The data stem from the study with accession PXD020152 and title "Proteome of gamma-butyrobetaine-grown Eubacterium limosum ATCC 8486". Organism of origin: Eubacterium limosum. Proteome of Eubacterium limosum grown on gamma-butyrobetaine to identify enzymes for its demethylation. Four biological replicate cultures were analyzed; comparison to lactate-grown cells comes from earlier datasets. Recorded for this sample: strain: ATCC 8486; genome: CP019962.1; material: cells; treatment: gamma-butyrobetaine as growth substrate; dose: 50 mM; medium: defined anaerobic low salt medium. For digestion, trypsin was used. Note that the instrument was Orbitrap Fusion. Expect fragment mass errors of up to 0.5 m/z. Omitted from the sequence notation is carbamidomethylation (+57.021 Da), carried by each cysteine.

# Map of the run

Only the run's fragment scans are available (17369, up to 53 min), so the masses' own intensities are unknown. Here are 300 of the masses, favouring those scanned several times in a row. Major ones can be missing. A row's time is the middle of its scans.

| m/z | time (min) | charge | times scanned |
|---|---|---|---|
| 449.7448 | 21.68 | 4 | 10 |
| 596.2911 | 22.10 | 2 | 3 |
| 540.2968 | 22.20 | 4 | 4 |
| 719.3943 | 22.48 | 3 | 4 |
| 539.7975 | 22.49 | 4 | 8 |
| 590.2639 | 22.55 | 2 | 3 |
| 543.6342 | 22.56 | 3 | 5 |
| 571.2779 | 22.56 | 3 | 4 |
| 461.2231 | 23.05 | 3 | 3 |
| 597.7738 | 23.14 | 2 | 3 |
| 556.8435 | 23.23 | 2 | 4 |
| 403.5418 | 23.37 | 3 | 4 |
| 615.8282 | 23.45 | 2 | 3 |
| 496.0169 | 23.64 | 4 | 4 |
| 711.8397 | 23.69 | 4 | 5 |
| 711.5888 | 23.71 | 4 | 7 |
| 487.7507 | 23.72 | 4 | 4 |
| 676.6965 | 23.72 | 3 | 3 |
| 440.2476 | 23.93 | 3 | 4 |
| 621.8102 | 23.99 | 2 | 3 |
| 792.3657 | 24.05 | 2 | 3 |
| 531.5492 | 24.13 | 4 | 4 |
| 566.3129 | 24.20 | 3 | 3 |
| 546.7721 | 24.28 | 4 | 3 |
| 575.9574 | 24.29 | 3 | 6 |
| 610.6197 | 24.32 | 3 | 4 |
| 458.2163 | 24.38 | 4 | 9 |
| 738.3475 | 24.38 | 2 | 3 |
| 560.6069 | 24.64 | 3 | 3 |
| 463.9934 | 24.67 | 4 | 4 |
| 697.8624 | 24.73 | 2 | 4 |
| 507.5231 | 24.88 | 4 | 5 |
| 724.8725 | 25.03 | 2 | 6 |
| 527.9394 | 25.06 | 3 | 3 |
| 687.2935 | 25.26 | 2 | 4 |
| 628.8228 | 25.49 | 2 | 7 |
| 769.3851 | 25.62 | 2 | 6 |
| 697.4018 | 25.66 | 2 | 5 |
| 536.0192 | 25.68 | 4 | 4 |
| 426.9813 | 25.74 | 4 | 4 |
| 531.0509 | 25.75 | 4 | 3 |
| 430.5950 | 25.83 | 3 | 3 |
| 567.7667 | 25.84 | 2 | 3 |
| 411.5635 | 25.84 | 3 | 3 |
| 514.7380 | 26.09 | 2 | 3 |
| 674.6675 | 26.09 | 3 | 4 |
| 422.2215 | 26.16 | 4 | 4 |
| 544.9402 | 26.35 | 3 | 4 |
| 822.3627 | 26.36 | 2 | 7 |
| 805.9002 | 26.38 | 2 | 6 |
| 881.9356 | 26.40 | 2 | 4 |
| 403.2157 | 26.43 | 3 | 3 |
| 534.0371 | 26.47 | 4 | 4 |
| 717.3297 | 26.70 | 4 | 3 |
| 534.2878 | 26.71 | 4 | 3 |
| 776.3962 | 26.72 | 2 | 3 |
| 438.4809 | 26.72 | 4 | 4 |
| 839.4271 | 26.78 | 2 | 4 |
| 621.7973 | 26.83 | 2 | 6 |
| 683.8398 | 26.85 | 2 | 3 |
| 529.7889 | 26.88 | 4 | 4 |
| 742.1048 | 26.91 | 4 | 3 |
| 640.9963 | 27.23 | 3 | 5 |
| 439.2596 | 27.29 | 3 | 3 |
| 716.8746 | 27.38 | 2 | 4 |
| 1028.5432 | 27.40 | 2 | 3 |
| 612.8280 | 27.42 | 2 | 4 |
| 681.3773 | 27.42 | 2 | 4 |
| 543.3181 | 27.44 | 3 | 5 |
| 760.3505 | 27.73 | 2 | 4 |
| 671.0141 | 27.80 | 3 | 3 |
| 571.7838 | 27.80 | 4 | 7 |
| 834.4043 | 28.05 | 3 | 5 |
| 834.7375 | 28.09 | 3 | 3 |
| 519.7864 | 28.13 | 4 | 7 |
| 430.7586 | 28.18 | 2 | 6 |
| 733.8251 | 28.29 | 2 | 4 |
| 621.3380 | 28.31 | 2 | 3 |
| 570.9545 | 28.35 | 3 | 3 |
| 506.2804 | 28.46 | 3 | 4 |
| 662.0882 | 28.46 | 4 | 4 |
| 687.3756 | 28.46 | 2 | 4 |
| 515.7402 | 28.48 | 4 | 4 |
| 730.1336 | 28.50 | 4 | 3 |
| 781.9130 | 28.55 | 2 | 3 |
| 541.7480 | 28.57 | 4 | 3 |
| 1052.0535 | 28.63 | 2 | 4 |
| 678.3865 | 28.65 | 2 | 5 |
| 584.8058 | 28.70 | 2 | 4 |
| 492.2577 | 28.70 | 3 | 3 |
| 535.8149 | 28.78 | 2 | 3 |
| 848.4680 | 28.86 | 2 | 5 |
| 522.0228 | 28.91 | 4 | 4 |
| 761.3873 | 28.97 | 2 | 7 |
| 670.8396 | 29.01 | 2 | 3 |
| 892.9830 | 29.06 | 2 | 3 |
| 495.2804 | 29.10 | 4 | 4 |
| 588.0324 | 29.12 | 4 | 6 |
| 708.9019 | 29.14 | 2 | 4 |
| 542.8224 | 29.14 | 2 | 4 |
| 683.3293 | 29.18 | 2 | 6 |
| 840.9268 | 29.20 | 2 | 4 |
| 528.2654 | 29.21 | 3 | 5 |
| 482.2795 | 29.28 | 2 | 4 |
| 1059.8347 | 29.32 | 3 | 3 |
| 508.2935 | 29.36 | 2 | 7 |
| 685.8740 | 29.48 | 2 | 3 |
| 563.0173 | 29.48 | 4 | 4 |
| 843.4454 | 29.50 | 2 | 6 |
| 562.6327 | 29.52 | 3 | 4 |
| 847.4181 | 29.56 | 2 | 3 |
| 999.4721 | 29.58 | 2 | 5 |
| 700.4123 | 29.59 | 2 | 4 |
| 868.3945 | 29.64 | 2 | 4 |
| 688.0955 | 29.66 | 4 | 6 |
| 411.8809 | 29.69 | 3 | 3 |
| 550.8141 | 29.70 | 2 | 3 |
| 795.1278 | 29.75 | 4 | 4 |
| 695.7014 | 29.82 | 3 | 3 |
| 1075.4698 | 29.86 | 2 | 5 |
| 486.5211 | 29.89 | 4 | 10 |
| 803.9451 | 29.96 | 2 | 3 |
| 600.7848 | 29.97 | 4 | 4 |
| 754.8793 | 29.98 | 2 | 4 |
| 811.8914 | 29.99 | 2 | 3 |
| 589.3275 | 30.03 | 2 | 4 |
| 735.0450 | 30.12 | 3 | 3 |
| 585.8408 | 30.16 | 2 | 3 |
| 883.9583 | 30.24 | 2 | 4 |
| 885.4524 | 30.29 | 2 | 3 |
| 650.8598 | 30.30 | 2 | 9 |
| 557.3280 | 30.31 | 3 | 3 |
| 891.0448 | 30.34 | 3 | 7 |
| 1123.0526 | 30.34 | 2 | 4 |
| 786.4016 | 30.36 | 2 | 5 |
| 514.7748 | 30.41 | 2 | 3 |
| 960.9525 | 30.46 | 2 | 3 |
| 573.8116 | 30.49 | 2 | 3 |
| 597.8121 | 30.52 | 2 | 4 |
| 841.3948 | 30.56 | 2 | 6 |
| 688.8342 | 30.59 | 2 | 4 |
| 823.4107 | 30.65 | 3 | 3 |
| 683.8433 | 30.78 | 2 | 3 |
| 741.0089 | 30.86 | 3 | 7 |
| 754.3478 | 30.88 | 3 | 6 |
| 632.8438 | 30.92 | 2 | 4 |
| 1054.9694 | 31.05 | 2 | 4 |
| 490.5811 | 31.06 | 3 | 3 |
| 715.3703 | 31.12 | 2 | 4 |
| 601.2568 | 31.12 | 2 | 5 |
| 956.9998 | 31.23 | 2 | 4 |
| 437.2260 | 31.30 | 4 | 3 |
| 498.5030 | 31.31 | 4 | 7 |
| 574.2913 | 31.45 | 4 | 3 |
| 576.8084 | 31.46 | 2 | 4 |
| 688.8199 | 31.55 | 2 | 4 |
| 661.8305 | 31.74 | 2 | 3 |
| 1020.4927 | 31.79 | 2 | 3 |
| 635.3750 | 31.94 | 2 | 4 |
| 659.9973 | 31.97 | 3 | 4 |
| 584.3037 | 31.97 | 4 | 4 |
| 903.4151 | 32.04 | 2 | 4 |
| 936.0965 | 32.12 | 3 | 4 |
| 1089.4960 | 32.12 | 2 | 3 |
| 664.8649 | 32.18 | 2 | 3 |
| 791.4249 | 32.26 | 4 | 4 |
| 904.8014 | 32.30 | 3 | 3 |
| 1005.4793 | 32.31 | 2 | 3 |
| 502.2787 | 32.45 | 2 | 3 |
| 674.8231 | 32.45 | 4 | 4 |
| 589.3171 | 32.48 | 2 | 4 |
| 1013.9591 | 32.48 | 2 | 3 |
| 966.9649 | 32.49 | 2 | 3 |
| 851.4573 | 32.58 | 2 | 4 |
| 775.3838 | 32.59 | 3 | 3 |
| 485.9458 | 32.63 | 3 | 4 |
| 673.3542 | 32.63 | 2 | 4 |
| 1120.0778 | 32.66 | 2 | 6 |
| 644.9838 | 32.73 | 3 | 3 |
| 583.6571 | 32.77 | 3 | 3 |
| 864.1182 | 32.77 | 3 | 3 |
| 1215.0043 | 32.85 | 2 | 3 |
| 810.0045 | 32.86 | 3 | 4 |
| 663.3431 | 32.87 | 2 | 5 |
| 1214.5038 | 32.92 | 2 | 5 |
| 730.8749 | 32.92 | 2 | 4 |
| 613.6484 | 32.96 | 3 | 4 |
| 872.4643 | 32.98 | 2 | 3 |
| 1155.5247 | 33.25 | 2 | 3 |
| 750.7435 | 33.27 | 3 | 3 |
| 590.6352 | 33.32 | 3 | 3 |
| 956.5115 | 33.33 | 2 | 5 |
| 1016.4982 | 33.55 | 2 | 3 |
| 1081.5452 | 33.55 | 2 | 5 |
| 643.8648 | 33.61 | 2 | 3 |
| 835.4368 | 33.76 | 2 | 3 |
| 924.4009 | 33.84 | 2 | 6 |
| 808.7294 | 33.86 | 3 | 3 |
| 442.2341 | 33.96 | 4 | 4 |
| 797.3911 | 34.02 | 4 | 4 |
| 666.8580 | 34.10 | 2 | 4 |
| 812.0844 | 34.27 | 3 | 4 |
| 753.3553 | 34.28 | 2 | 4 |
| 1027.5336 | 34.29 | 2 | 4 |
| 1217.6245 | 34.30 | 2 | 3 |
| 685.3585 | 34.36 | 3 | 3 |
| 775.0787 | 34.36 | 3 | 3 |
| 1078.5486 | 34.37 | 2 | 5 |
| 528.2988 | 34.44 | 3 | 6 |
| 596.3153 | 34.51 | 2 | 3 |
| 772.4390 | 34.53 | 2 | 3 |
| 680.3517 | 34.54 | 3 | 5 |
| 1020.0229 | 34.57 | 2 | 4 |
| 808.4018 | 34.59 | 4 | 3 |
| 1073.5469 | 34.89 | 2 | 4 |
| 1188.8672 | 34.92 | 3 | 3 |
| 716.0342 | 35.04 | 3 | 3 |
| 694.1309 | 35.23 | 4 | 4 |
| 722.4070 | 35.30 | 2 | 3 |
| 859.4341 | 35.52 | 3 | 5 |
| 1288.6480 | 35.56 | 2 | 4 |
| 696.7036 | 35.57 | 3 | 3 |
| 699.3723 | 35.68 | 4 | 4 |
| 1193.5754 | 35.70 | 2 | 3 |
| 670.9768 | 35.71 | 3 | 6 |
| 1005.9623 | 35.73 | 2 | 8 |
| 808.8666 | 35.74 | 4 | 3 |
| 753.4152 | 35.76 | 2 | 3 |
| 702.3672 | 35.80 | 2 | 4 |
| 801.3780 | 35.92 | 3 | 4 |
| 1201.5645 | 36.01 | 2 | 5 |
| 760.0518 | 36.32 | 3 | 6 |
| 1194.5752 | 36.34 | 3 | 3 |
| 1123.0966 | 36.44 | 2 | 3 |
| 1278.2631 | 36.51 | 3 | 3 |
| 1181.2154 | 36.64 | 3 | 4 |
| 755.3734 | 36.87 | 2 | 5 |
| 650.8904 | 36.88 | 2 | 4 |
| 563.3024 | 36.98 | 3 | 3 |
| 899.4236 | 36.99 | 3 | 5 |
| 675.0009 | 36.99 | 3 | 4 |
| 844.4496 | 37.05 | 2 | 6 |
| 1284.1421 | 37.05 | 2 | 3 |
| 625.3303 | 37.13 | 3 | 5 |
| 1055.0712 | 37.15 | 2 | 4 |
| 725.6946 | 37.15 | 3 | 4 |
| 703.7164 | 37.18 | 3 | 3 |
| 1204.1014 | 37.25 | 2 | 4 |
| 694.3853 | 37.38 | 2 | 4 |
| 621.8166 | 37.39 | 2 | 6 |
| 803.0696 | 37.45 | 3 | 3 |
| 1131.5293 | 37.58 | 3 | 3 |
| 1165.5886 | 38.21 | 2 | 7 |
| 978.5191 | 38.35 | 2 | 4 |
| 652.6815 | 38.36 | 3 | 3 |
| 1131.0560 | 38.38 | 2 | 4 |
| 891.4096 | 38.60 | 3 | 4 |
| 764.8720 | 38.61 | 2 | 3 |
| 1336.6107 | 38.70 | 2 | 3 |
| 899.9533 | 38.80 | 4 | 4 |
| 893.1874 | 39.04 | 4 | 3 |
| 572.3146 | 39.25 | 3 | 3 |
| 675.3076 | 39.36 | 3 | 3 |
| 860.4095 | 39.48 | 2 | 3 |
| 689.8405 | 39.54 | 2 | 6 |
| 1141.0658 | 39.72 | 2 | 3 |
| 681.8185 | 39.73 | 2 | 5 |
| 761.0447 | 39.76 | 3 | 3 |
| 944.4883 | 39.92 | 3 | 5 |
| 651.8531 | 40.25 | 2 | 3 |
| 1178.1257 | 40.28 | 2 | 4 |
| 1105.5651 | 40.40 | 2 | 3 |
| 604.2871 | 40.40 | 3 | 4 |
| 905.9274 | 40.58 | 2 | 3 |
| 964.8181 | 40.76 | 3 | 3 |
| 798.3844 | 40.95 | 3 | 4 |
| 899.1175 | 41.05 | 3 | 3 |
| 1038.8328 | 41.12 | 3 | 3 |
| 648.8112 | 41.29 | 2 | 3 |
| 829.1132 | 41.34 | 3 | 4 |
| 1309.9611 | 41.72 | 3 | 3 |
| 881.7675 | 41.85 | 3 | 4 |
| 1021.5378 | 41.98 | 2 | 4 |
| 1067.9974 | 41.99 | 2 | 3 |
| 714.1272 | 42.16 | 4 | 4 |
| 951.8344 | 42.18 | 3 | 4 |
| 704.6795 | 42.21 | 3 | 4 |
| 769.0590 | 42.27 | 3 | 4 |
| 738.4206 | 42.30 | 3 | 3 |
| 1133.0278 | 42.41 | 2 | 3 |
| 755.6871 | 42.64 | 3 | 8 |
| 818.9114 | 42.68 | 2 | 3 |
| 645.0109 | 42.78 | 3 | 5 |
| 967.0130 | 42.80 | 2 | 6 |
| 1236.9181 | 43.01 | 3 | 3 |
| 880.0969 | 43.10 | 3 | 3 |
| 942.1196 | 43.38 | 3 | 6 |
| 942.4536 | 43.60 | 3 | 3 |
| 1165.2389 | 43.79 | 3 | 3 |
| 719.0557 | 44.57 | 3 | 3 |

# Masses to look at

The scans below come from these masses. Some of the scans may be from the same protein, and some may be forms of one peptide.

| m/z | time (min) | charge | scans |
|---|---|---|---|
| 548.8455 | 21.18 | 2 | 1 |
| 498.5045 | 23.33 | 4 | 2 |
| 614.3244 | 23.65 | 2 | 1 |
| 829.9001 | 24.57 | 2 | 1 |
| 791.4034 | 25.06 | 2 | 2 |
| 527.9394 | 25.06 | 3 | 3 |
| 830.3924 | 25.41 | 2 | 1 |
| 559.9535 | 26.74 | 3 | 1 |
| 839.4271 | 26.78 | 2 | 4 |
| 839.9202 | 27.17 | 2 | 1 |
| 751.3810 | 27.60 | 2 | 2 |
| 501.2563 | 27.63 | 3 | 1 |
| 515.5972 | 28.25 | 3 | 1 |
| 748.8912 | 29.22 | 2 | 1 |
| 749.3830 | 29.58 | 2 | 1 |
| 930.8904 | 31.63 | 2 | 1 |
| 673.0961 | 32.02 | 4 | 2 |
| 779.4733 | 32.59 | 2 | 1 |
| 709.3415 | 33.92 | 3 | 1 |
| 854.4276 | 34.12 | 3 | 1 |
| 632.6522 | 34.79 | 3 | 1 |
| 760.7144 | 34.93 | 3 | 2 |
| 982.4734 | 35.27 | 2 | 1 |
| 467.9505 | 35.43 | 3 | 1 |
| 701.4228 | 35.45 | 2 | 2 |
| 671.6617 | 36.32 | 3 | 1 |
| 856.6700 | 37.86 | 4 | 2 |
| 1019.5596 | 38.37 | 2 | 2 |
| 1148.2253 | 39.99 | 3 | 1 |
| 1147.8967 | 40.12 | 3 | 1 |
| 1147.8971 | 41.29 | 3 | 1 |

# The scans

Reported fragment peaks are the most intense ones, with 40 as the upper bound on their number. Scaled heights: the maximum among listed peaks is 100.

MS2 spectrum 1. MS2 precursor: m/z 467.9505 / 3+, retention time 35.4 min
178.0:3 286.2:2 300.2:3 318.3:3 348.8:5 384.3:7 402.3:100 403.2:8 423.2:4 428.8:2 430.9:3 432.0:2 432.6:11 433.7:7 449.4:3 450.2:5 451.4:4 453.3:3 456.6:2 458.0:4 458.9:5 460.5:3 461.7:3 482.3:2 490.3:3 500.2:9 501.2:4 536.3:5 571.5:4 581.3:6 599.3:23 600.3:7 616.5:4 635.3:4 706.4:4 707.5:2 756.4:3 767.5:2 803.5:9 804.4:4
Candidate: LGISEVPAVLYIK (99%)
Source protein: Pyridine nucleotide-disulfide oxidoreductase (B2M23_03330, A0AAC9W216)
Peak assignments: 300.2 (b(6)++), 348.8 (b(7)++), 402.3 (y(7)++), 423.2 (y(3)), 490.3 (b(10)++), 500.2 (b(5)), 501.2 (b(5) isotope), 536.3 (y(4)), 581.3 (b(6)-H2O), 599.3 (b(6)), 600.3 (b(6) isotope), 616.5 (y(11)++), 635.3 (y(5)), 706.4 (y(6)), 707.5 (y(6) isotope), 767.5 (b(8)), 803.5 (y(7)), 804.4 (y(7) isotope)

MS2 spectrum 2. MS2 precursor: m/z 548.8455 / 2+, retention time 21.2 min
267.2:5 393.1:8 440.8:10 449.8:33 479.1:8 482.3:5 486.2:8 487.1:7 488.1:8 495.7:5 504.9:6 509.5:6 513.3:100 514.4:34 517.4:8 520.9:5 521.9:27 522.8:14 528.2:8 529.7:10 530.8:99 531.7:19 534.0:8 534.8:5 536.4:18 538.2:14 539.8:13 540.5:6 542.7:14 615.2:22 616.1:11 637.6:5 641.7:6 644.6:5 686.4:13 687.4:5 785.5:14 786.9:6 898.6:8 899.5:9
Candidate: VVIVATGGKPR (99%)
Source protein: Pyridine nucleotide-disulfide oxidoreductase (B2M23_03330, A0AAC9W216)
Peak assignments: 440.8 (y(9)-H2O++), 449.8 (y(9)++), 482.3 (b(5)), 539.8 (precursor-H2O++), 615.2 (y(6)), 616.1 (y(6) isotope), 686.4 (y(7)), 687.4 (y(7) isotope), 785.5 (y(8)), 898.6 (y(9))

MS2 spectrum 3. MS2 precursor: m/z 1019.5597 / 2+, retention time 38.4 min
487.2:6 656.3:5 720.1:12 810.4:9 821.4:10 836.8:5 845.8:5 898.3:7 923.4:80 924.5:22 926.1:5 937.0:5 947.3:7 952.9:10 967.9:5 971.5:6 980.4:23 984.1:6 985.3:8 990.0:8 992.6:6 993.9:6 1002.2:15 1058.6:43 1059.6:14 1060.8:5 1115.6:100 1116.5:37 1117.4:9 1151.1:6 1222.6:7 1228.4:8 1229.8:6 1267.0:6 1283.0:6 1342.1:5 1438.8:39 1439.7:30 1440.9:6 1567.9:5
Candidate: IEDIEPLIGPPIEQVFTK (90%)
Source protein: HAD hydrolase-like protein (PTZ04_14340, A0ABT5UR48)
Peak assignments: 720.1 (y(13)++), 810.4 (b(7)), 923.4 (b(8)), 924.5 (b(8) isotope), 980.4 (b(9)), 1058.6 (y(9)), 1059.6 (y(9) isotope), 1115.6 (y(10)), 1116.5 (y(10) isotope), 1438.8 (y(13)), 1439.7 (y(13) isotope), 1567.9 (y(14))

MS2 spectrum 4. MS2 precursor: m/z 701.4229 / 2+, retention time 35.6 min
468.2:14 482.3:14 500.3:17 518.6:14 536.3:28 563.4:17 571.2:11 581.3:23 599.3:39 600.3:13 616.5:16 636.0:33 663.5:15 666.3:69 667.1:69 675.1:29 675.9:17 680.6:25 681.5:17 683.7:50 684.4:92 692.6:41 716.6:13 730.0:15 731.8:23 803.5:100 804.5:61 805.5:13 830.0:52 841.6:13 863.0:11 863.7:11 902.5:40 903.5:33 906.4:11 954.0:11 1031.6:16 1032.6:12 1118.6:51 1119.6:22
Same neutral mass as scan 1, at another charge and at about the same time. Shared peaks include scan 1's b(5), b(6), y(4), y(7) and y(11)++.
Candidate: LGISEVPAVLYIK (99%)
Source protein: Pyridine nucleotide-disulfide oxidoreductase (B2M23_03330, A0AAC9W216)
Peak assignments: 482.3 (b(5)-H2O), 500.3 (b(5)), 536.3 (y(4)), 581.3 (b(6)-H2O), 599.3 (b(6)), 600.3 (b(6) isotope), 616.5 (y(11)++), 692.6 (precursor-H2O++), 803.5 (y(7)), 804.5 (y(7) isotope), 902.5 (y(8)), 1031.6 (y(9)), 1032.6 (y(9) isotope), 1118.6 (y(10)), 1119.6 (y(10) isotope)

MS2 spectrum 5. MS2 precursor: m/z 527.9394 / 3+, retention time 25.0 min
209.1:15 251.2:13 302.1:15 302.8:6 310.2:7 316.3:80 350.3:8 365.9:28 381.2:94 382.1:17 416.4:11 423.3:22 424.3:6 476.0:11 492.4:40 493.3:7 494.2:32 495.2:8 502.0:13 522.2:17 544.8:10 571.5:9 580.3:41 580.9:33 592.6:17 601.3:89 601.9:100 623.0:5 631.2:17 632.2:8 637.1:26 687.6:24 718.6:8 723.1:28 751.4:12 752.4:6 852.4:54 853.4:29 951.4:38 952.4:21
Candidate: HAGDLHVTNVDIYK (99%)
Source protein: Pyridine nucleotide-disulfide oxidoreductase (B2M23_03330, A0AAC9W216)
Peak assignments: 209.1 (b(2)), 310.2 (y(2)), 316.3 (b(6)++), 365.9 (b(7)++), 381.2 (b(4)), 382.1 (b(4) isotope), 416.4 (b(8)++), 423.3 (y(3)), 424.3 (y(3) isotope), 494.2 (b(5)), 495.2 (b(5) isotope), 522.2 (precursor-H2O+++), 544.8 (y(9)++), 571.5 (b(11)-H2O++), 580.3 (b(11)++), 601.3 (y(10)++), 631.2 (b(6)), 632.2 (b(6) isotope), 637.1 (y(5) or b(12)++), 687.6 (y(12)++), 718.6 (b(13)++), 723.1 (y(13)++), 751.4 (y(6)), 752.4 (y(6) isotope), 852.4 (y(7)), 853.4 (y(7) isotope), 951.4 (y(8)), 952.4 (y(8) isotope)

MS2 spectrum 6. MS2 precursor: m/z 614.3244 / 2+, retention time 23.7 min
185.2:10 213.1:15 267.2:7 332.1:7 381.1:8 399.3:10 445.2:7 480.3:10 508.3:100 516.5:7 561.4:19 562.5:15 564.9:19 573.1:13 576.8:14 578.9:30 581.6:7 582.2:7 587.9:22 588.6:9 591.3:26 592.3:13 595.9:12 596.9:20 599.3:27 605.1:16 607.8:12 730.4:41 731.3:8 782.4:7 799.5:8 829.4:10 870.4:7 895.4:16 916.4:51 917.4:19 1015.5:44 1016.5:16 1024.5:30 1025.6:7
Candidate: VIVSVMHEEGK (99%)
Source protein: Pyridine nucleotide-disulfide oxidoreductase (B2M23_03330, A0AAC9W216)
Peak assignments: 185.2 (a(2)), 213.1 (b(2)), 381.1 (b(4)-H2O), 399.3 (b(4)), 445.2 (y(4)-NH3), 480.3 (b(5)-H2O), 508.3 (y(9)++), 564.9 (y(10)++), 582.2 (y(5)-NH3), 599.3 (y(5)), 605.1 (precursor-H2O++), 730.4 (y(6)), 731.3 (y(6) isotope), 829.4 (y(7)), 895.4 (b(8)), 916.4 (y(8)), 917.4 (y(8) isotope), 1015.5 (y(9)), 1016.5 (y(9) isotope), 1024.5 (b(9)), 1025.6 (b(9) isotope)

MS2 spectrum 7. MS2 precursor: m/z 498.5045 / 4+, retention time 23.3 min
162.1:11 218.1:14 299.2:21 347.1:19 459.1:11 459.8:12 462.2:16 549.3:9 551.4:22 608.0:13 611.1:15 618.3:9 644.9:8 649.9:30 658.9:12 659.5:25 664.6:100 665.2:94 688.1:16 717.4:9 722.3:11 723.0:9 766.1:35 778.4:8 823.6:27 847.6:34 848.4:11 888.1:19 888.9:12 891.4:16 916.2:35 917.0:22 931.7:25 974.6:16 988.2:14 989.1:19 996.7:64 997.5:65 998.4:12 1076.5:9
Candidate: unknown

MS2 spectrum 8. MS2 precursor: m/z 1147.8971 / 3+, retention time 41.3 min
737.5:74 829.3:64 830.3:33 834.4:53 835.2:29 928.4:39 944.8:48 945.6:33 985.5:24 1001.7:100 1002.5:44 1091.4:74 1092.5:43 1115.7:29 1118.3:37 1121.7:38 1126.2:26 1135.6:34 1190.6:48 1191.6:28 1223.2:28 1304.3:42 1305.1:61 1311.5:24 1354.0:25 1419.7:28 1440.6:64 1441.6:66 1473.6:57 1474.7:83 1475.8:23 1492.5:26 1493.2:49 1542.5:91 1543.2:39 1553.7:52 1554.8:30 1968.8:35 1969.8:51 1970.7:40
Candidate: YISELEVYESQVLNN[Deamidated]GEPSVVYVWNAVDPK (65%); YISELEVYESQVLN[Deamidated]NGEPSVVYVWNAVDPK (10%)
Same sequence; the site is what is uncertain.
Source protein: Pyridine nucleotide-disulfide oxidoreductase (B2M23_03330, A0AAC9W216), if the peptide is right
Peak assignments (best match): 829.3 (y(7)), 834.4 (b(7)), 835.2 (b(7) isotope), 928.4 (y(8)), 944.8 (y(17)++), 1001.7 (y(18)++), 1091.4 (y(9)), 1092.5 (y(9) isotope), 1126.2 (b(20)++), 1190.6 (y(10)), 1191.6 (y(10) isotope), 1223.2 (y(22)++), 1305.1 (y(23)++), 1354.0 (y(24)++), 1440.6 (b(12)), 1441.6 (b(12) isotope), 1473.6 (y(13)), 1493.2 (b(26)++), 1542.5 (b(27)++), 1553.7 (b(13)), 1554.8 (b(13) isotope), 1968.8 (b(17)), 1969.8 (b(17) isotope)

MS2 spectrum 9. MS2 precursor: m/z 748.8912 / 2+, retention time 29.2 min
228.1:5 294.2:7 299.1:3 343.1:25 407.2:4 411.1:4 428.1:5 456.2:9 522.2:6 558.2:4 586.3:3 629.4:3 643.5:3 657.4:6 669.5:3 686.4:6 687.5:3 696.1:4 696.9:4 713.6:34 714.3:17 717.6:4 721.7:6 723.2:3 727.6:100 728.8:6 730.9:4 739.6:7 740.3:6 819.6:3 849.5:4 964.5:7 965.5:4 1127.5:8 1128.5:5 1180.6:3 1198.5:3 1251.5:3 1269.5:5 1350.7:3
Candidate: INAAYDYGGAALAVK (99%)
Source protein: Cell envelope-related transcriptional attenuator domain-containing protein (B2M23_07210, A0AAC9QTE0)
Peak assignments: 299.1 (b(3)), 629.4 (y(7)), 669.5 (y(8)-NH3), 686.4 (y(8)), 687.5 (y(8) isotope), 849.5 (y(9)), 964.5 (y(10)), 965.5 (y(10) isotope), 1127.5 (y(11)), 1128.5 (y(11) isotope), 1198.5 (y(12)), 1269.5 (y(13)), 1350.7 (b(14))

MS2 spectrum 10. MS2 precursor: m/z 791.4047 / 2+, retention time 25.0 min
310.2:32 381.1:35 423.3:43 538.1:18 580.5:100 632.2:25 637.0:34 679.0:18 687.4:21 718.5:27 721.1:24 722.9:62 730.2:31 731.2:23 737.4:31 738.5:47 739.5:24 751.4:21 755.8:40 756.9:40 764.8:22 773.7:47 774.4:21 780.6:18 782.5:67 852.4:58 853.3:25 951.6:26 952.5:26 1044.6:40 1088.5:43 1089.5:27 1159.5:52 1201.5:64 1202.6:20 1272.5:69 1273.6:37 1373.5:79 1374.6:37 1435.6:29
Same neutral mass as scan 5, at another charge and at about the same time. Shared peaks include that scan's b(13)++, y(2), y(3), y(6), y(7), y(8), y(12)++ and y(13)++.
Candidate: HAGDLHVTNVDIYK (99%)
Source protein: Pyridine nucleotide-disulfide oxidoreductase (B2M23_03330, A0AAC9W216)
Peak assignments: 310.2 (y(2)), 381.1 (b(4)), 423.3 (y(3)), 538.1 (y(4)), 580.5 (b(11)++), 637.0 (b(12)++ or y(5)), 687.4 (y(12)++), 718.5 (b(13)++), 722.9 (y(13)++), 730.2 (b(7)), 751.4 (y(6)), 782.5 (precursor-H2O++), 852.4 (y(7)), 853.3 (y(7) isotope), 951.6 (y(8)), 1044.6 (b(10)), 1088.5 (y(9)), 1089.5 (y(9) isotope), 1159.5 (b(11)), 1201.5 (y(10)), 1202.6 (y(10) isotope), 1272.5 (b(12)), 1273.6 (b(12) isotope), 1373.5 (y(12)), 1374.6 (y(12) isotope), 1435.6 (b(13))

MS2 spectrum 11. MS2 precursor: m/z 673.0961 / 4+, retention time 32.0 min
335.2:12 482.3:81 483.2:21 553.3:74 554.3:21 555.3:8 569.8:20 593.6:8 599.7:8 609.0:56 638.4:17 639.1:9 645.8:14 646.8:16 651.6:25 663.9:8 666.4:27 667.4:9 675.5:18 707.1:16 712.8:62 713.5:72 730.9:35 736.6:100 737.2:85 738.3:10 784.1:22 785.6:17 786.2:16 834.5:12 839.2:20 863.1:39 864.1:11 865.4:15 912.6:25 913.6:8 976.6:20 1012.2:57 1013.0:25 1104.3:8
Candidate: KNDPFLEHTGVQTVTGVQALAFCR with an M+1 precursor (90%)
Source protein: Cell envelope-related transcriptional attenuator domain-containing protein (B2M23_07210, A0AAC9QTE0)
Peak assignments: 335.2 (y(2)), 482.3 (y(3)), 483.2 (y(3) isotope), 553.3 (y(4)), 554.3 (y(4) isotope), 609.0 (b(17)+++), 651.6 (b(18)+++), 666.4 (y(5)), 667.4 (y(5) isotope), 712.8 (b(20)+++), 736.6 (b(21)+++), 737.2 (y(6)), 738.3 (y(6) isotope), 784.1 (b(14)++), 785.6 (b(22)+++), 834.5 (b(15)++), 863.1 (b(16)++), 865.4 (y(7)), 912.6 (b(17)++), 976.6 (b(18)++), 1012.2 (b(19)++), 1104.3 (b(21)++)

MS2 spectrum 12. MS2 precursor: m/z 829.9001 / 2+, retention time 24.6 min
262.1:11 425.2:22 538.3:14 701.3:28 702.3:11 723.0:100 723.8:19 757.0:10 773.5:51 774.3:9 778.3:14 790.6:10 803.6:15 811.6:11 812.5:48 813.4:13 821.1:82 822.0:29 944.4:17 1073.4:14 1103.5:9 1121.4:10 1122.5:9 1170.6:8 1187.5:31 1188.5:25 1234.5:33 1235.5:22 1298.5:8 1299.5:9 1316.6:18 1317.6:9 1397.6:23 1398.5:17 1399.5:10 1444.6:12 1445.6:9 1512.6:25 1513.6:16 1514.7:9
Candidate: LTGAENEDKYLYDK (99%)
Source protein: Pyridine nucleotide-disulfide oxidoreductase (B2M23_03330, A0AAC9W216)
Peak assignments: 262.1 (y(2)), 425.2 (y(3)), 538.3 (y(4)), 701.3 (y(5)), 702.3 (y(5) isotope), 723.0 (y(12)++), 757.0 (b(13)++), 773.5 (y(13)++), 821.1 (precursor-H2O++), 944.4 (y(7)), 1073.4 (y(8)), 1103.5 (b(10)-H2O), 1121.4 (b(10)), 1170.6 (y(9)-NH3), 1187.5 (y(9)), 1188.5 (y(9) isotope), 1234.5 (b(11)), 1235.5 (b(11) isotope), 1298.5 (y(10)-H2O), 1299.5 (y(10)-NH3), 1316.6 (y(10)), 1317.6 (y(10) isotope), 1397.6 (b(12)), 1398.5 (b(12) isotope), 1444.6 (y(12)), 1445.6 (y(12) isotope), 1512.6 (b(13)), 1513.6 (b(13) isotope)

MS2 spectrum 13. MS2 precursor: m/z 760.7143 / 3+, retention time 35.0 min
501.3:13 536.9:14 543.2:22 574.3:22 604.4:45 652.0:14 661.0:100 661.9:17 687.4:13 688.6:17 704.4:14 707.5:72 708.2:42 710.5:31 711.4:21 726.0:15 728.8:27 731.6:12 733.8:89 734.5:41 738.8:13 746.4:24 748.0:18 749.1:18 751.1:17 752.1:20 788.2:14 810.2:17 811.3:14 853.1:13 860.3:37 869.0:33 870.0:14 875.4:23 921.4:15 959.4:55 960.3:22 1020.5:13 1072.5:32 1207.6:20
Candidate: unidentified

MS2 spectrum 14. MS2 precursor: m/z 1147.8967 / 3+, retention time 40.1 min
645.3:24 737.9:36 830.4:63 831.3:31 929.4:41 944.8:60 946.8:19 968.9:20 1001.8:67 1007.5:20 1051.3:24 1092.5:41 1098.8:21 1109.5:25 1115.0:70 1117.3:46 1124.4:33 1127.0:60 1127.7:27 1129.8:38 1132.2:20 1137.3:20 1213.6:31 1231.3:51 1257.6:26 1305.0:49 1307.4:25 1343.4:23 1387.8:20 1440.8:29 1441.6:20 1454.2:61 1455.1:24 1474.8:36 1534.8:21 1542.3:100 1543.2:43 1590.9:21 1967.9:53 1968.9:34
Candidate: YISELEVYESQVLNNGEPSVVYVWN[Deamidated]AVDPK (85%)
Source protein: Pyridine nucleotide-disulfide oxidoreductase (B2M23_03330, A0AAC9W216)
Peak assignments: 737.9 (y(13)++), 830.4 (y(7)), 831.3 (y(7) isotope), 929.4 (y(8)), 944.8 (y(17)++), 1001.8 (y(18)++), 1051.3 (y(19)++), 1092.5 (y(9)), 1109.5 (b(9)-NH3), 1115.0 (y(20)++), 1117.3 (b(20)-H2O++), 1213.6 (b(10)), 1257.6 (b(22)++), 1305.0 (y(23)++), 1440.8 (b(12)), 1441.6 (b(12) isotope), 1474.8 (y(13)), 1542.3 (b(27)++), 1590.9 (b(28)-H2O++), 1967.9 (b(17)), 1968.9 (b(17) isotope)

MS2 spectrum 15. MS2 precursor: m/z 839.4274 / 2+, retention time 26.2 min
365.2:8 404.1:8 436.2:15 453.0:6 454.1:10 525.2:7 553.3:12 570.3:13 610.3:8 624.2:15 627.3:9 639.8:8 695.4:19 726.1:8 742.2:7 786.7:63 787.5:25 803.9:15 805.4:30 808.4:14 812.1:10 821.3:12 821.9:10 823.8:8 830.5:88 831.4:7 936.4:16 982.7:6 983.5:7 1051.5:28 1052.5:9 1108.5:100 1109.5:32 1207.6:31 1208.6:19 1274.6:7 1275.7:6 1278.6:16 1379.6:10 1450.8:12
Candidate: QVATAVGDGAIAGYGAEK (99%)
Source protein: Pyridine nucleotide-disulfide oxidoreductase (B2M23_03330, A0AAC9W216)
Peak assignments: 404.1 (y(4)), 454.1 (b(5)-NH3), 553.3 (b(6)-NH3), 570.3 (b(6)), 610.3 (b(7)-NH3), 624.2 (y(6)), 627.3 (b(7)), 639.8 (y(14)++), 695.4 (y(7)), 726.1 (y(16)++), 742.2 (b(8)), 808.4 (y(8)), 830.5 (precursor-H2O++), 936.4 (y(10)), 983.5 (b(11)), 1051.5 (y(11)), 1052.5 (y(11) isotope), 1108.5 (y(12)), 1109.5 (y(12) isotope), 1207.6 (y(13)), 1208.6 (y(13) isotope), 1274.6 (b(14)), 1275.7 (b(14) isotope), 1278.6 (y(14)), 1379.6 (y(15)), 1450.8 (y(16))

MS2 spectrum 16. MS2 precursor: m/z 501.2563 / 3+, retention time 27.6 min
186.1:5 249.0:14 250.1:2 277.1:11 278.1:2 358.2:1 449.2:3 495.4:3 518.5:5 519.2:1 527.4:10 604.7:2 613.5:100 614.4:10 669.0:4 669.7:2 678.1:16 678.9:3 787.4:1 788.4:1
Candidate: FEGDEHLDTVVLK (90%)
Source protein: Pyridine nucleotide-disulfide oxidoreductase (B2M23_03330, A0AAC9W216)
Peak assignments: 249.0 (a(2)), 277.1 (b(2)), 449.2 (b(4)), 495.4 (precursor-H2O+++), 518.5 (y(9)-H2O++), 527.4 (y(9)++), 613.5 (y(11)++), 669.0 (y(12)-H2O++), 678.1 (y(12)++), 787.4 (y(7))

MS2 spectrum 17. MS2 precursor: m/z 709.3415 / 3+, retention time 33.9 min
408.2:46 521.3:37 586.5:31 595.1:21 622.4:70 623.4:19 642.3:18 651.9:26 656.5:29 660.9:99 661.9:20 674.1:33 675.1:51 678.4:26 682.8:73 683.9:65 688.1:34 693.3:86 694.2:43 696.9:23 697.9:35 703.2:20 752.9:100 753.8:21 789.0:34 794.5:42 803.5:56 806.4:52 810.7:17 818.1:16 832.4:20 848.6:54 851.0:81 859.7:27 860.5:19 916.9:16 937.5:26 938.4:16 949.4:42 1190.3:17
Candidate: DDVDGDRSDTIMIATLNFK (90%)
Source protein: Cell envelope-related transcriptional attenuator domain-containing protein (B2M23_07210, A0AAC9QTE0)
Peak assignments: 408.2 (y(3)), 521.3 (y(4)), 595.1 (b(11)++), 622.4 (y(5)), 623.4 (y(5) isotope), 651.9 (b(12)-H2O++), 660.9 (b(12)++), 693.3 (y(6)), 694.2 (y(6) isotope), 752.9 (b(14)++), 803.5 (b(15)++), 806.4 (y(7)), 832.4 (a(8) or y(15)-H2O++), 851.0 (b(16)-H2O++), 859.7 (b(16)++), 916.9 (b(17)++), 937.5 (y(8)), 938.4 (y(8) isotope)

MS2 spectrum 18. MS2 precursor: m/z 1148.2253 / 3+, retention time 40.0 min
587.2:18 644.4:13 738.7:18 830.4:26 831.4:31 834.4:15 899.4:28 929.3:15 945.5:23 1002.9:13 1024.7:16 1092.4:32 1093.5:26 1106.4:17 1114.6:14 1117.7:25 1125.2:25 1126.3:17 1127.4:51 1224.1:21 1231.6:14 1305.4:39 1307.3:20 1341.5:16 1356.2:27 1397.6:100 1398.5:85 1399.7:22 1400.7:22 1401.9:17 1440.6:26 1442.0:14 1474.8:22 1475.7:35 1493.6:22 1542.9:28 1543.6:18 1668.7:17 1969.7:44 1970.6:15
Candidate: YISELEVYESQVLNNGEPSVVYVWN[Deamidated]AVDPK with an M+1 precursor (45%)
Source protein: Pyridine nucleotide-disulfide oxidoreductase (B2M23_03330, A0AAC9W216), if the peptide is right
Peak assignments: 644.4 (y(6)), 830.4 (y(7)), 831.4 (y(15)++), 834.4 (b(7)), 929.3 (y(8)), 1092.4 (y(9)), 1093.5 (y(9) isotope), 1341.5 (b(11)), 1440.6 (b(12)), 1474.8 (y(13))

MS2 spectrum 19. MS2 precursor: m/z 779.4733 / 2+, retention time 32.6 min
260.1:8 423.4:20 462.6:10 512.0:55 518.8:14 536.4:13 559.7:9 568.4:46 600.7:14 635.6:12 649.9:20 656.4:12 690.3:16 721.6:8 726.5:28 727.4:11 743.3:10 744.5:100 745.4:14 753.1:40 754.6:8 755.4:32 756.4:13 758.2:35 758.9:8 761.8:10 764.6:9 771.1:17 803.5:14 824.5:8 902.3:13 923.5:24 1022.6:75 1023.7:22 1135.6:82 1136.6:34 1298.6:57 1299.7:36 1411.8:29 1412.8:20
Relative to scan 4, this peptide measures about 156.10 Da heavier. The peaks in common include that scan's y(4) and y(7). Shifted by that mass: scan 4's b(5) to 656.4 (b(6) here), b(6) to 755.4 (b(7) here).
Candidate: RLGISEVPAVLYIK (99%)
Source protein: Pyridine nucleotide-disulfide oxidoreductase (B2M23_03330, A0AAC9W216)
Peak assignments: 260.1 (y(2)), 423.4 (y(3) or b(4)-NH3), 512.0 (b(10)++), 536.4 (y(4)), 568.4 (b(11)++), 649.9 (b(12)++), 656.4 (b(6)), 755.4 (b(7)), 756.4 (b(7) isotope), 803.5 (y(7)), 824.5 (a(8)), 923.5 (b(9)), 1022.6 (b(10)), 1023.7 (b(10) isotope), 1135.6 (b(11)), 1136.6 (b(11) isotope), 1298.6 (b(12)), 1299.7 (b(12) isotope), 1411.8 (b(13)), 1412.8 (b(13) isotope)

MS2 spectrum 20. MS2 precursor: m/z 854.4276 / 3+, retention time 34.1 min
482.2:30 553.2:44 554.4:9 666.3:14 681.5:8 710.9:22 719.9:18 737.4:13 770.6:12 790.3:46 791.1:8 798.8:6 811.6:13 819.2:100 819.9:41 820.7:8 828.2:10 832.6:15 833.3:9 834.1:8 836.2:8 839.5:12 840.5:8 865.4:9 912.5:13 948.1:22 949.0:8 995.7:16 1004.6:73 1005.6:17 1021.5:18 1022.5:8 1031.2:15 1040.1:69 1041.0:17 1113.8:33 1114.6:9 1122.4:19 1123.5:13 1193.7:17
Candidate: NDPFLEHTGVQTVTGVQALAFCR with an M+1 precursor (90%)
Source protein: Cell envelope-related transcriptional attenuator domain-containing protein (B2M23_07210, A0AAC9QTE0)
Peak assignments: 482.2 (y(3)), 553.2 (y(4)), 554.4 (y(4) isotope), 666.3 (y(5)), 710.9 (b(13)-H2O++), 719.9 (b(13)++), 737.4 (y(6)), 770.6 (b(14)++), 790.3 (b(15)-H2O++ or b(15)-NH3++), 798.8 (b(15)++), 839.5 (b(16)-H2O++), 865.4 (y(7)), 912.5 (b(17)++), 948.1 (b(18)++), 995.7 (b(19)-H2O++), 1004.6 (b(19)++), 1021.5 (y(9)), 1022.5 (y(9) isotope), 1031.2 (b(20)-H2O++), 1040.1 (b(20)++), 1113.8 (b(21)++), 1122.4 (y(10)), 1123.5 (y(10) isotope), 1193.7 (b(22)++)

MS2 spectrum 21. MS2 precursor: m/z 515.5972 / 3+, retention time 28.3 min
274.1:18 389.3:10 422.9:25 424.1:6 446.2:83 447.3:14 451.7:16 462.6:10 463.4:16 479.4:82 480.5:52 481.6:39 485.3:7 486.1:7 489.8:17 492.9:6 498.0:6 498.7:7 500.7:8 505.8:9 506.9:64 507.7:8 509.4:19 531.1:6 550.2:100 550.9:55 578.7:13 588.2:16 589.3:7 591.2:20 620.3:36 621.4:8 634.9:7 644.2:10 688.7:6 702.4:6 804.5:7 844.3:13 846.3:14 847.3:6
Candidate: M[Oxidation]ETNVPGVLAAGDVR (99%)
Source protein: Pyridine nucleotide-disulfide oxidoreductase (B2M23_03330, A0AAC9W216)
Peak assignments: 274.1 (y(2)), 389.3 (y(3)), 422.9 (b(8)++), 446.2 (y(4)), 447.3 (y(4) isotope), 479.4 (b(9)++), 505.8 (b(10)-H2O++), 550.2 (b(11)++), 578.7 (b(12)++), 588.2 (y(6)), 589.3 (y(6) isotope), 591.2 (b(5)), 634.9 (y(13)++), 844.3 (b(8))

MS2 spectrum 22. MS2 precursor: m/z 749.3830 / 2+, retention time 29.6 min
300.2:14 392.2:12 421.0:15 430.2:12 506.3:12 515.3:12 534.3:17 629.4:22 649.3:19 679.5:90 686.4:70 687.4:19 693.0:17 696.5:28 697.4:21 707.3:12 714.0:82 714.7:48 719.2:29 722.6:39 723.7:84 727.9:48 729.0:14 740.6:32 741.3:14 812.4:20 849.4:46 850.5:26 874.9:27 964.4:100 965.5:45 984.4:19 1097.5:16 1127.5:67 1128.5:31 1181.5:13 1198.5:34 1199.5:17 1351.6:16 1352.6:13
Compared with scan 9, the neutral mass is about 0.98 Da heavier. Recurring here: that scan's y(7), y(8), y(9), y(10), y(11) and y(12).
Candidate: IN[Deamidated]AAYDYGGAALAVK (95%)
Source protein: Cell envelope-related transcriptional attenuator domain-containing protein (B2M23_07210, A0AAC9QTE0)
Peak assignments: 300.2 (b(3)), 430.2 (y(4)), 506.3 (a(5)), 534.3 (b(5)), 629.4 (y(7)), 649.3 (b(6)), 686.4 (y(8)), 687.4 (y(8) isotope), 693.0 (y(14)++), 740.6 (precursor-H2O++), 812.4 (b(7)), 849.4 (y(9)), 850.5 (y(9) isotope), 964.4 (y(10)), 965.5 (y(10) isotope), 1127.5 (y(11)), 1128.5 (y(11) isotope), 1181.5 (b(12)), 1198.5 (y(12)), 1199.5 (y(12) isotope), 1351.6 (b(14)), 1352.6 (b(14) isotope)

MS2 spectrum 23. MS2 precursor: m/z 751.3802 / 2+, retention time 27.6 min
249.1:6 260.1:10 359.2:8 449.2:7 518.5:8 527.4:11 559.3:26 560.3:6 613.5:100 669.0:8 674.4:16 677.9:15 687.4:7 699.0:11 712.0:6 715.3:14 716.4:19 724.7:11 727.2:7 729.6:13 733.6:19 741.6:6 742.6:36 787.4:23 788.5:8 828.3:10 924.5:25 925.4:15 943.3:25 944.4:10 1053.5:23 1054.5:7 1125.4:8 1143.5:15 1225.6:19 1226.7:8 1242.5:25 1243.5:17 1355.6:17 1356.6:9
Same neutral mass as scan 16, in a different charge state and at about the same time. The peaks in common include scan 16's b(4), y(7), y(9)++, y(11)++ and y(12)++.
Candidate: FEGDEHLDTVVLK (99%)
Source protein: Pyridine nucleotide-disulfide oxidoreductase (B2M23_03330, A0AAC9W216)
Peak assignments: 249.1 (a(2)), 260.1 (y(2)), 359.2 (y(3)), 449.2 (b(4)), 518.5 (y(9)-H2O++), 527.4 (y(9)++), 559.3 (y(5)), 560.3 (y(5) isotope), 613.5 (y(11)++), 674.4 (y(6)), 677.9 (y(12)++), 715.3 (b(6)), 742.6 (precursor-H2O++), 787.4 (y(7)), 788.5 (y(7) isotope), 828.3 (b(7)), 924.5 (y(8)), 925.4 (y(8) isotope), 943.3 (b(8)), 944.4 (b(8) isotope), 1053.5 (y(9)), 1054.5 (y(9) isotope), 1125.4 (b(10)-H2O), 1143.5 (b(10)), 1225.6 (y(11)), 1226.7 (y(11) isotope), 1242.5 (b(11)), 1243.5 (b(11) isotope), 1355.6 (b(12)), 1356.6 (b(12) isotope)

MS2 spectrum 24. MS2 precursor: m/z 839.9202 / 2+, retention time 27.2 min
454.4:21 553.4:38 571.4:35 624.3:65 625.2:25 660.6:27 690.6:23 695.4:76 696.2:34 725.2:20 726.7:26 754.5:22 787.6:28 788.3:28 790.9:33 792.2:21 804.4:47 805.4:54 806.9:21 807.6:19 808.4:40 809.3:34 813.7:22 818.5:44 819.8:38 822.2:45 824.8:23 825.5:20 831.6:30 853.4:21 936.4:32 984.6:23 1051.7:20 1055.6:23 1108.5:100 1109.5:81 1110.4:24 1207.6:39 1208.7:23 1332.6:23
Relative to scan 15, the neutral mass is about 0.99 Da heavier. Shared peaks include that scan's y(6), y(7), y(8), y(10), y(12) and y(13).
Candidate: Q[Deamidated]VATAVGDGAIAGYGAEK (98%)
Source protein: Pyridine nucleotide-disulfide oxidoreductase (B2M23_03330, A0AAC9W216)
Peak assignments: 553.4 (b(6)-H2O), 571.4 (b(6)), 624.3 (y(6)), 625.2 (y(6) isotope), 690.6 (y(15)++), 695.4 (y(7)), 696.2 (y(7) isotope), 808.4 (y(8)), 853.4 (b(10)-H2O), 936.4 (y(10)), 984.6 (b(11)), 1055.6 (b(12)), 1108.5 (y(12)), 1109.5 (y(12) isotope), 1207.6 (y(13)), 1208.7 (y(13) isotope), 1332.6 (b(15))

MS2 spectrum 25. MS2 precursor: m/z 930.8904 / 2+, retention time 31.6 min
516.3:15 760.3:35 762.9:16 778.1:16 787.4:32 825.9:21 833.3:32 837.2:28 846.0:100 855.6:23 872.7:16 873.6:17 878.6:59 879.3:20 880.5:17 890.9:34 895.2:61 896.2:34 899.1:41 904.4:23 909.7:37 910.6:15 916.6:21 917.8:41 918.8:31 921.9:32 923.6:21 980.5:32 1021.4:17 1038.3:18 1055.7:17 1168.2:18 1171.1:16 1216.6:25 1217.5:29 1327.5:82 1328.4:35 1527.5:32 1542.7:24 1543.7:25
Candidate: GIYSLCEDYDYYGSR (99%)
Source protein: Galactitol-1-phosphate 5-dehydrogenase (PTZ04_19250, A0ABT5UTW2)
Peak assignments: 516.3 (b(5)-H2O), 760.3 (y(6)), 846.0 (y(13)++), 921.9 (precursor-H2O++), 923.6 (y(7)), 1021.4 (y(8)-NH3), 1038.3 (y(8)), 1216.6 (b(10)), 1327.5 (y(10)), 1328.4 (y(10) isotope), 1527.5 (y(12)), 1542.7 (b(12)), 1543.7 (b(12) isotope)

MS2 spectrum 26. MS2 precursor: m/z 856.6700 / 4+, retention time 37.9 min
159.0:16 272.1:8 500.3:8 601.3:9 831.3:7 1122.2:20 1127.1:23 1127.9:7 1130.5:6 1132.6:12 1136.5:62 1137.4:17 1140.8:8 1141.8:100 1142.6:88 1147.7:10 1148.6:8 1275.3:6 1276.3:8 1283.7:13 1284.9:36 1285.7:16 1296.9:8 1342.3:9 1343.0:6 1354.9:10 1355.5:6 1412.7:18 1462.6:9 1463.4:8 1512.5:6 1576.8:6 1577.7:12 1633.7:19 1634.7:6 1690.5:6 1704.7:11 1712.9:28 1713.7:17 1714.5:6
Candidate: no reliable match

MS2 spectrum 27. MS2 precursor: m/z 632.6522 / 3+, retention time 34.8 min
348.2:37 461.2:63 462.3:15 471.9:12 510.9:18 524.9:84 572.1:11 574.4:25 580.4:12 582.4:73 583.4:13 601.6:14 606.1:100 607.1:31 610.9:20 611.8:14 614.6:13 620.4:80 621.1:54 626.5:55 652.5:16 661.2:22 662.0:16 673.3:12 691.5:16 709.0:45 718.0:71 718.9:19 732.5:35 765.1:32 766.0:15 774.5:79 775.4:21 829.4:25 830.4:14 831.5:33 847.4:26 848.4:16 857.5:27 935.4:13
Candidate: YHCVLFDLDGTLLNSK with an M+1 precursor (99%)
Source protein: HAD hydrolase-like protein (PTZ04_14340, A0ABT5UR48)
Peak assignments: 348.2 (y(3)), 461.2 (b(3) or y(4)), 471.9 (y(9)-H2O++), 524.9 (b(8)++), 574.4 (y(5)), 582.4 (b(9)++), 610.9 (b(10)++), 626.5 (precursor-H2O+++), 652.5 (b(11)-H2O++), 661.2 (b(11)++), 673.3 (b(5)), 709.0 (b(12)-H2O++ or y(13)-H2O++), 718.0 (b(12)++ or y(13)++), 732.5 (y(7)), 774.5 (b(13)++), 831.5 (b(14)++), 847.4 (y(8)), 848.4 (y(8) isotope), 857.5 (y(15)-H2O++), 935.4 (b(7))

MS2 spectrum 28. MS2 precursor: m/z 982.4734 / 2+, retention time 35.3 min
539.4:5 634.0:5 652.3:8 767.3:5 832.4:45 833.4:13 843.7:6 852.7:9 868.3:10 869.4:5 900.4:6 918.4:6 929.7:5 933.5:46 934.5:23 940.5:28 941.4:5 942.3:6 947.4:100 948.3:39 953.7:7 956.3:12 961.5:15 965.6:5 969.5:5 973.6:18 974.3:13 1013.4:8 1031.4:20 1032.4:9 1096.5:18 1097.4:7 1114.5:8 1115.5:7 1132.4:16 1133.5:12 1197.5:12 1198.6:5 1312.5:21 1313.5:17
Candidate: FLYDIDTYTPTDQLMK (99%)
Source protein: Cell envelope-related transcriptional attenuator domain-containing protein (B2M23_07210, A0AAC9QTE0)
Peak assignments: 539.4 (b(4)), 652.3 (b(5)), 767.3 (b(6)), 832.4 (y(7)), 833.4 (y(7) isotope), 868.3 (b(7)), 869.4 (b(7) isotope), 933.5 (y(8)), 934.5 (y(8) isotope), 973.6 (precursor-H2O++), 1013.4 (b(8)-H2O), 1031.4 (b(8)), 1032.4 (b(8) isotope), 1096.5 (y(9)), 1097.4 (y(9) isotope), 1114.5 (b(9)-H2O), 1115.5 (b(9)-H2O isotope), 1132.4 (b(9)), 1133.5 (b(9) isotope), 1197.5 (y(10)), 1198.6 (y(10) isotope), 1312.5 (y(11)), 1313.5 (y(11) isotope)

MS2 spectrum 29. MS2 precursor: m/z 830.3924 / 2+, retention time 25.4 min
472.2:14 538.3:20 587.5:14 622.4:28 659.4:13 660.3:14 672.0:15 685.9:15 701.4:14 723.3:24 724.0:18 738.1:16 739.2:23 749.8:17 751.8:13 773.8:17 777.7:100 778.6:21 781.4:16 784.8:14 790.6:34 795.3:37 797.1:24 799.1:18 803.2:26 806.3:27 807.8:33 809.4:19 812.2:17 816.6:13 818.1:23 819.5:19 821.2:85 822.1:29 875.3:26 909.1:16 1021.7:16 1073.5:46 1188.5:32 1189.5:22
Relative to scan 12, the neutral mass is about 0.98 Da heavier. The peaks in common include that scan's y(4), y(5), y(8), y(12)++ and y(13)++.
Candidate: LTGAEN[Deamidated]EDKYLYDK (99%)
Source protein: Pyridine nucleotide-disulfide oxidoreductase (B2M23_03330, A0AAC9W216)
Peak assignments: 472.2 (b(5)), 538.3 (y(4)), 587.5 (b(6)), 659.4 (y(10)++), 701.4 (y(5)), 723.3 (y(12)++), 773.8 (y(13)++), 821.2 (precursor-H2O++), 1073.5 (y(8)), 1188.5 (y(9)), 1189.5 (y(9) isotope)

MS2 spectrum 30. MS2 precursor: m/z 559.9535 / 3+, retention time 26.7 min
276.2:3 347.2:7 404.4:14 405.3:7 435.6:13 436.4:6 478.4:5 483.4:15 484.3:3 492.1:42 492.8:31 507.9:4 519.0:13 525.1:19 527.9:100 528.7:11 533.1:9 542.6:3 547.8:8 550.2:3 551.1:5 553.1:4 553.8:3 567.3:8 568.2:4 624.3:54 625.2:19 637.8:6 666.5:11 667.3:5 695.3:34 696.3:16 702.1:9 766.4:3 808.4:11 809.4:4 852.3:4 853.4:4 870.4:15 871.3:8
Same neutral mass as scan 15, in a different charge state. The peaks in common include scan 15's y(6), y(7) and y(8).
Candidate: QVATAVGDGAIAGYGAEK (90%)
Source protein: Pyridine nucleotide-disulfide oxidoreductase (B2M23_03330, A0AAC9W216)
Peak assignments: 276.2 (y(2)), 347.2 (y(3)), 435.6 (b(10)++), 483.4 (b(11)-H2O++), 492.1 (b(11)++), 519.0 (b(12)-H2O++), 527.9 (b(12)++), 550.2 (y(5)-NH3), 567.3 (y(5)), 624.3 (y(6)), 625.2 (y(6) isotope), 637.8 (b(14)++), 666.5 (b(15)++), 695.3 (y(7)), 696.3 (y(7) isotope), 702.1 (b(16)++), 808.4 (y(8)), 809.4 (y(8) isotope), 853.4 (b(10)-NH3), 870.4 (b(10)), 871.3 (b(10) isotope)

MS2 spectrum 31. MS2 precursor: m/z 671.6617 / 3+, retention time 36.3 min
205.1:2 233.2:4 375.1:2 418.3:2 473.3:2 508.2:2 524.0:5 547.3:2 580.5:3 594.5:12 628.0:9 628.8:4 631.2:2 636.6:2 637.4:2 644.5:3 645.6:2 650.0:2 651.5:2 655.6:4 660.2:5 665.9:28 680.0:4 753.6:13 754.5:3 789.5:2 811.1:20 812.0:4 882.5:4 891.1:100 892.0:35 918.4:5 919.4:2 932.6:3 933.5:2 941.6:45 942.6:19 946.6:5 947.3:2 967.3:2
Candidate: MTCDFAQLKEELEALSK (99%)
Source protein: UPF0237 protein B2M23_19305 (B2M23_19305, A0A0U2WTL1)
Peak assignments: 233.2 (b(2)), 524.0 (y(9)++), 547.3 (y(5)), 580.5 (y(10)++), 594.5 (y(15)+++), 628.0 (y(16)+++), 644.5 (y(11)++), 660.2 (y(6)), 665.9 (precursor-H2O+++), 680.0 (y(12)++), 753.6 (y(13)++), 789.5 (y(7)), 811.1 (y(14)++), 891.1 (y(15)++), 918.4 (y(8)), 919.4 (y(8) isotope), 932.6 (y(16)-H2O++), 941.6 (y(16)++)

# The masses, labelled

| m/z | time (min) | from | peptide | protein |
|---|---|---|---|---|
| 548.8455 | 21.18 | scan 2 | VVIVATGGKPR | Pyridine nucleotide-disulfide oxidoreductase (A0AAC9W216) |
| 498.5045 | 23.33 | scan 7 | unassigned | - |
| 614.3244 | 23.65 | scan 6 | VIVSVMHEEGK | Pyridine nucleotide-disulfide oxidoreductase (A0AAC9W216) |
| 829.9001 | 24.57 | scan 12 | LTGAENEDKYLYDK | Pyridine nucleotide-disulfide oxidoreductase (A0AAC9W216) |
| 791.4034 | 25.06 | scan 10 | HAGDLHVTNVDIYK | Pyridine nucleotide-disulfide oxidoreductase (A0AAC9W216) |
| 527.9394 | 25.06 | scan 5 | HAGDLHVTNVDIYK | Pyridine nucleotide-disulfide oxidoreductase (A0AAC9W216) |
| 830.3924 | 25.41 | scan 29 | LTGAEN[Deamidated]EDKYLYDK | Pyridine nucleotide-disulfide oxidoreductase (A0AAC9W216) |
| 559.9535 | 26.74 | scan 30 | QVATAVGDGAIAGYGAEK | Pyridine nucleotide-disulfide oxidoreductase (A0AAC9W216) |
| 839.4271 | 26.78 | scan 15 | QVATAVGDGAIAGYGAEK | Pyridine nucleotide-disulfide oxidoreductase (A0AAC9W216) |
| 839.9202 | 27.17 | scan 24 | Q[Deamidated]VATAVGDGAIAGYGAEK | Pyridine nucleotide-disulfide oxidoreductase (A0AAC9W216) |
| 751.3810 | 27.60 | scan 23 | FEGDEHLDTVVLK | Pyridine nucleotide-disulfide oxidoreductase (A0AAC9W216) |
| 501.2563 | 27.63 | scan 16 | FEGDEHLDTVVLK | Pyridine nucleotide-disulfide oxidoreductase (A0AAC9W216) |
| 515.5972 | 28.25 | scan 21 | M[Oxidation]ETNVPGVLAAGDVR | Pyridine nucleotide-disulfide oxidoreductase (A0AAC9W216) |
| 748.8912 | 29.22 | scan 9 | INAAYDYGGAALAVK | Cell envelope-related transcriptional attenuator domain-containing protein (A0AAC9QTE0) |
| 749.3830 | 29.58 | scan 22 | IN[Deamidated]AAYDYGGAALAVK | Cell envelope-related transcriptional attenuator domain-containing protein (A0AAC9QTE0) |
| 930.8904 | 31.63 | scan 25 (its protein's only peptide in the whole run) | GIYSLCEDYDYYGSR | Galactitol-1-phosphate 5-dehydrogenase (A0ABT5UTW2) (rests on one peptide) |
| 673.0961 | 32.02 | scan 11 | KNDPFLEHTGVQTVTGVQALAFCR with an M+1 precursor | Cell envelope-related transcriptional attenuator domain-containing protein (A0AAC9QTE0) |
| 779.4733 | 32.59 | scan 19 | RLGISEVPAVLYIK | Pyridine nucleotide-disulfide oxidoreductase (A0AAC9W216) |
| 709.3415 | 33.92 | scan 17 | DDVDGDRSDTIMIATLNFK | Cell envelope-related transcriptional attenuator domain-containing protein (A0AAC9QTE0) |
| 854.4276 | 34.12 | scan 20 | NDPFLEHTGVQTVTGVQALAFCR with an M+1 precursor | Cell envelope-related transcriptional attenuator domain-containing protein (A0AAC9QTE0) |
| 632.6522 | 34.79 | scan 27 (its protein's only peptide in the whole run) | YHCVLFDLDGTLLNSK with an M+1 precursor | HAD hydrolase-like protein (A0ABT5UR48) (rests on one peptide) |
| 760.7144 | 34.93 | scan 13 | unassigned | - |
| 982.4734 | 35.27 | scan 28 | FLYDIDTYTPTDQLMK | Cell envelope-related transcriptional attenuator domain-containing protein (A0AAC9QTE0) |
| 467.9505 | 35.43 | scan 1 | LGISEVPAVLYIK | Pyridine nucleotide-disulfide oxidoreductase (A0AAC9W216) |
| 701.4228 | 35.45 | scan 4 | LGISEVPAVLYIK | Pyridine nucleotide-disulfide oxidoreductase (A0AAC9W216) |
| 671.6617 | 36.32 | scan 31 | MTCDFAQLKEELEALSK | UPF0237 protein B2M23_19305 (A0A0U2WTL1) |
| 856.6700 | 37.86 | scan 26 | unassigned | - |
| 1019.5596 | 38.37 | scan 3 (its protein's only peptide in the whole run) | IEDIEPLIGPPIEQVFTK | HAD hydrolase-like protein (A0ABT5UR48) (rests on one peptide) |
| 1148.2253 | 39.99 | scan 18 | YISELEVYESQVLNNGEPSVVYVWN[Deamidated]AVDPK with an M+1 precursor (only a guess) | Pyridine nucleotide-disulfide oxidoreductase (A0AAC9W216), if the peptide is right |
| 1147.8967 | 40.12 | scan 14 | YISELEVYESQVLNNGEPSVVYVWN[Deamidated]AVDPK | Pyridine nucleotide-disulfide oxidoreductase (A0AAC9W216) |
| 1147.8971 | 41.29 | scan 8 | YISELEVYESQVLNN[Deamidated]GEPSVVYVWNAVDPK (uncertain) | Pyridine nucleotide-disulfide oxidoreductase (A0AAC9W216), if the peptide is right |

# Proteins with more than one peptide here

- Scans 1, 2, 4, 5, 6, 10, 12, 14, 15, 16, 19, 21, 23, 24, 29 and 30: 10 peptides of Pyridine nucleotide-disulfide oxidoreductase (B2M23_03330, A0AAC9W216). These scans cover residues 109-133, 174-184, 212-224, 270-284, 290-337, 352-365 and 372-385 of its 407 residues. Scans 8 and 18 may belong here too.
- Scans 3 and 27: 2 peptides of HAD hydrolase-like protein (PTZ04_14340, A0ABT5UR48). These scans cover residues 3-18 and 39-56 of its 220 residues.
- Scans 9, 11, 17, 20, 22 and 28: 5 peptides of Cell envelope-related transcriptional attenuator domain-containing protein (B2M23_07210, A0AAC9QTE0). These scans cover residues 65-83, 113-127, 184-207 and 312-327 of its 373 residues.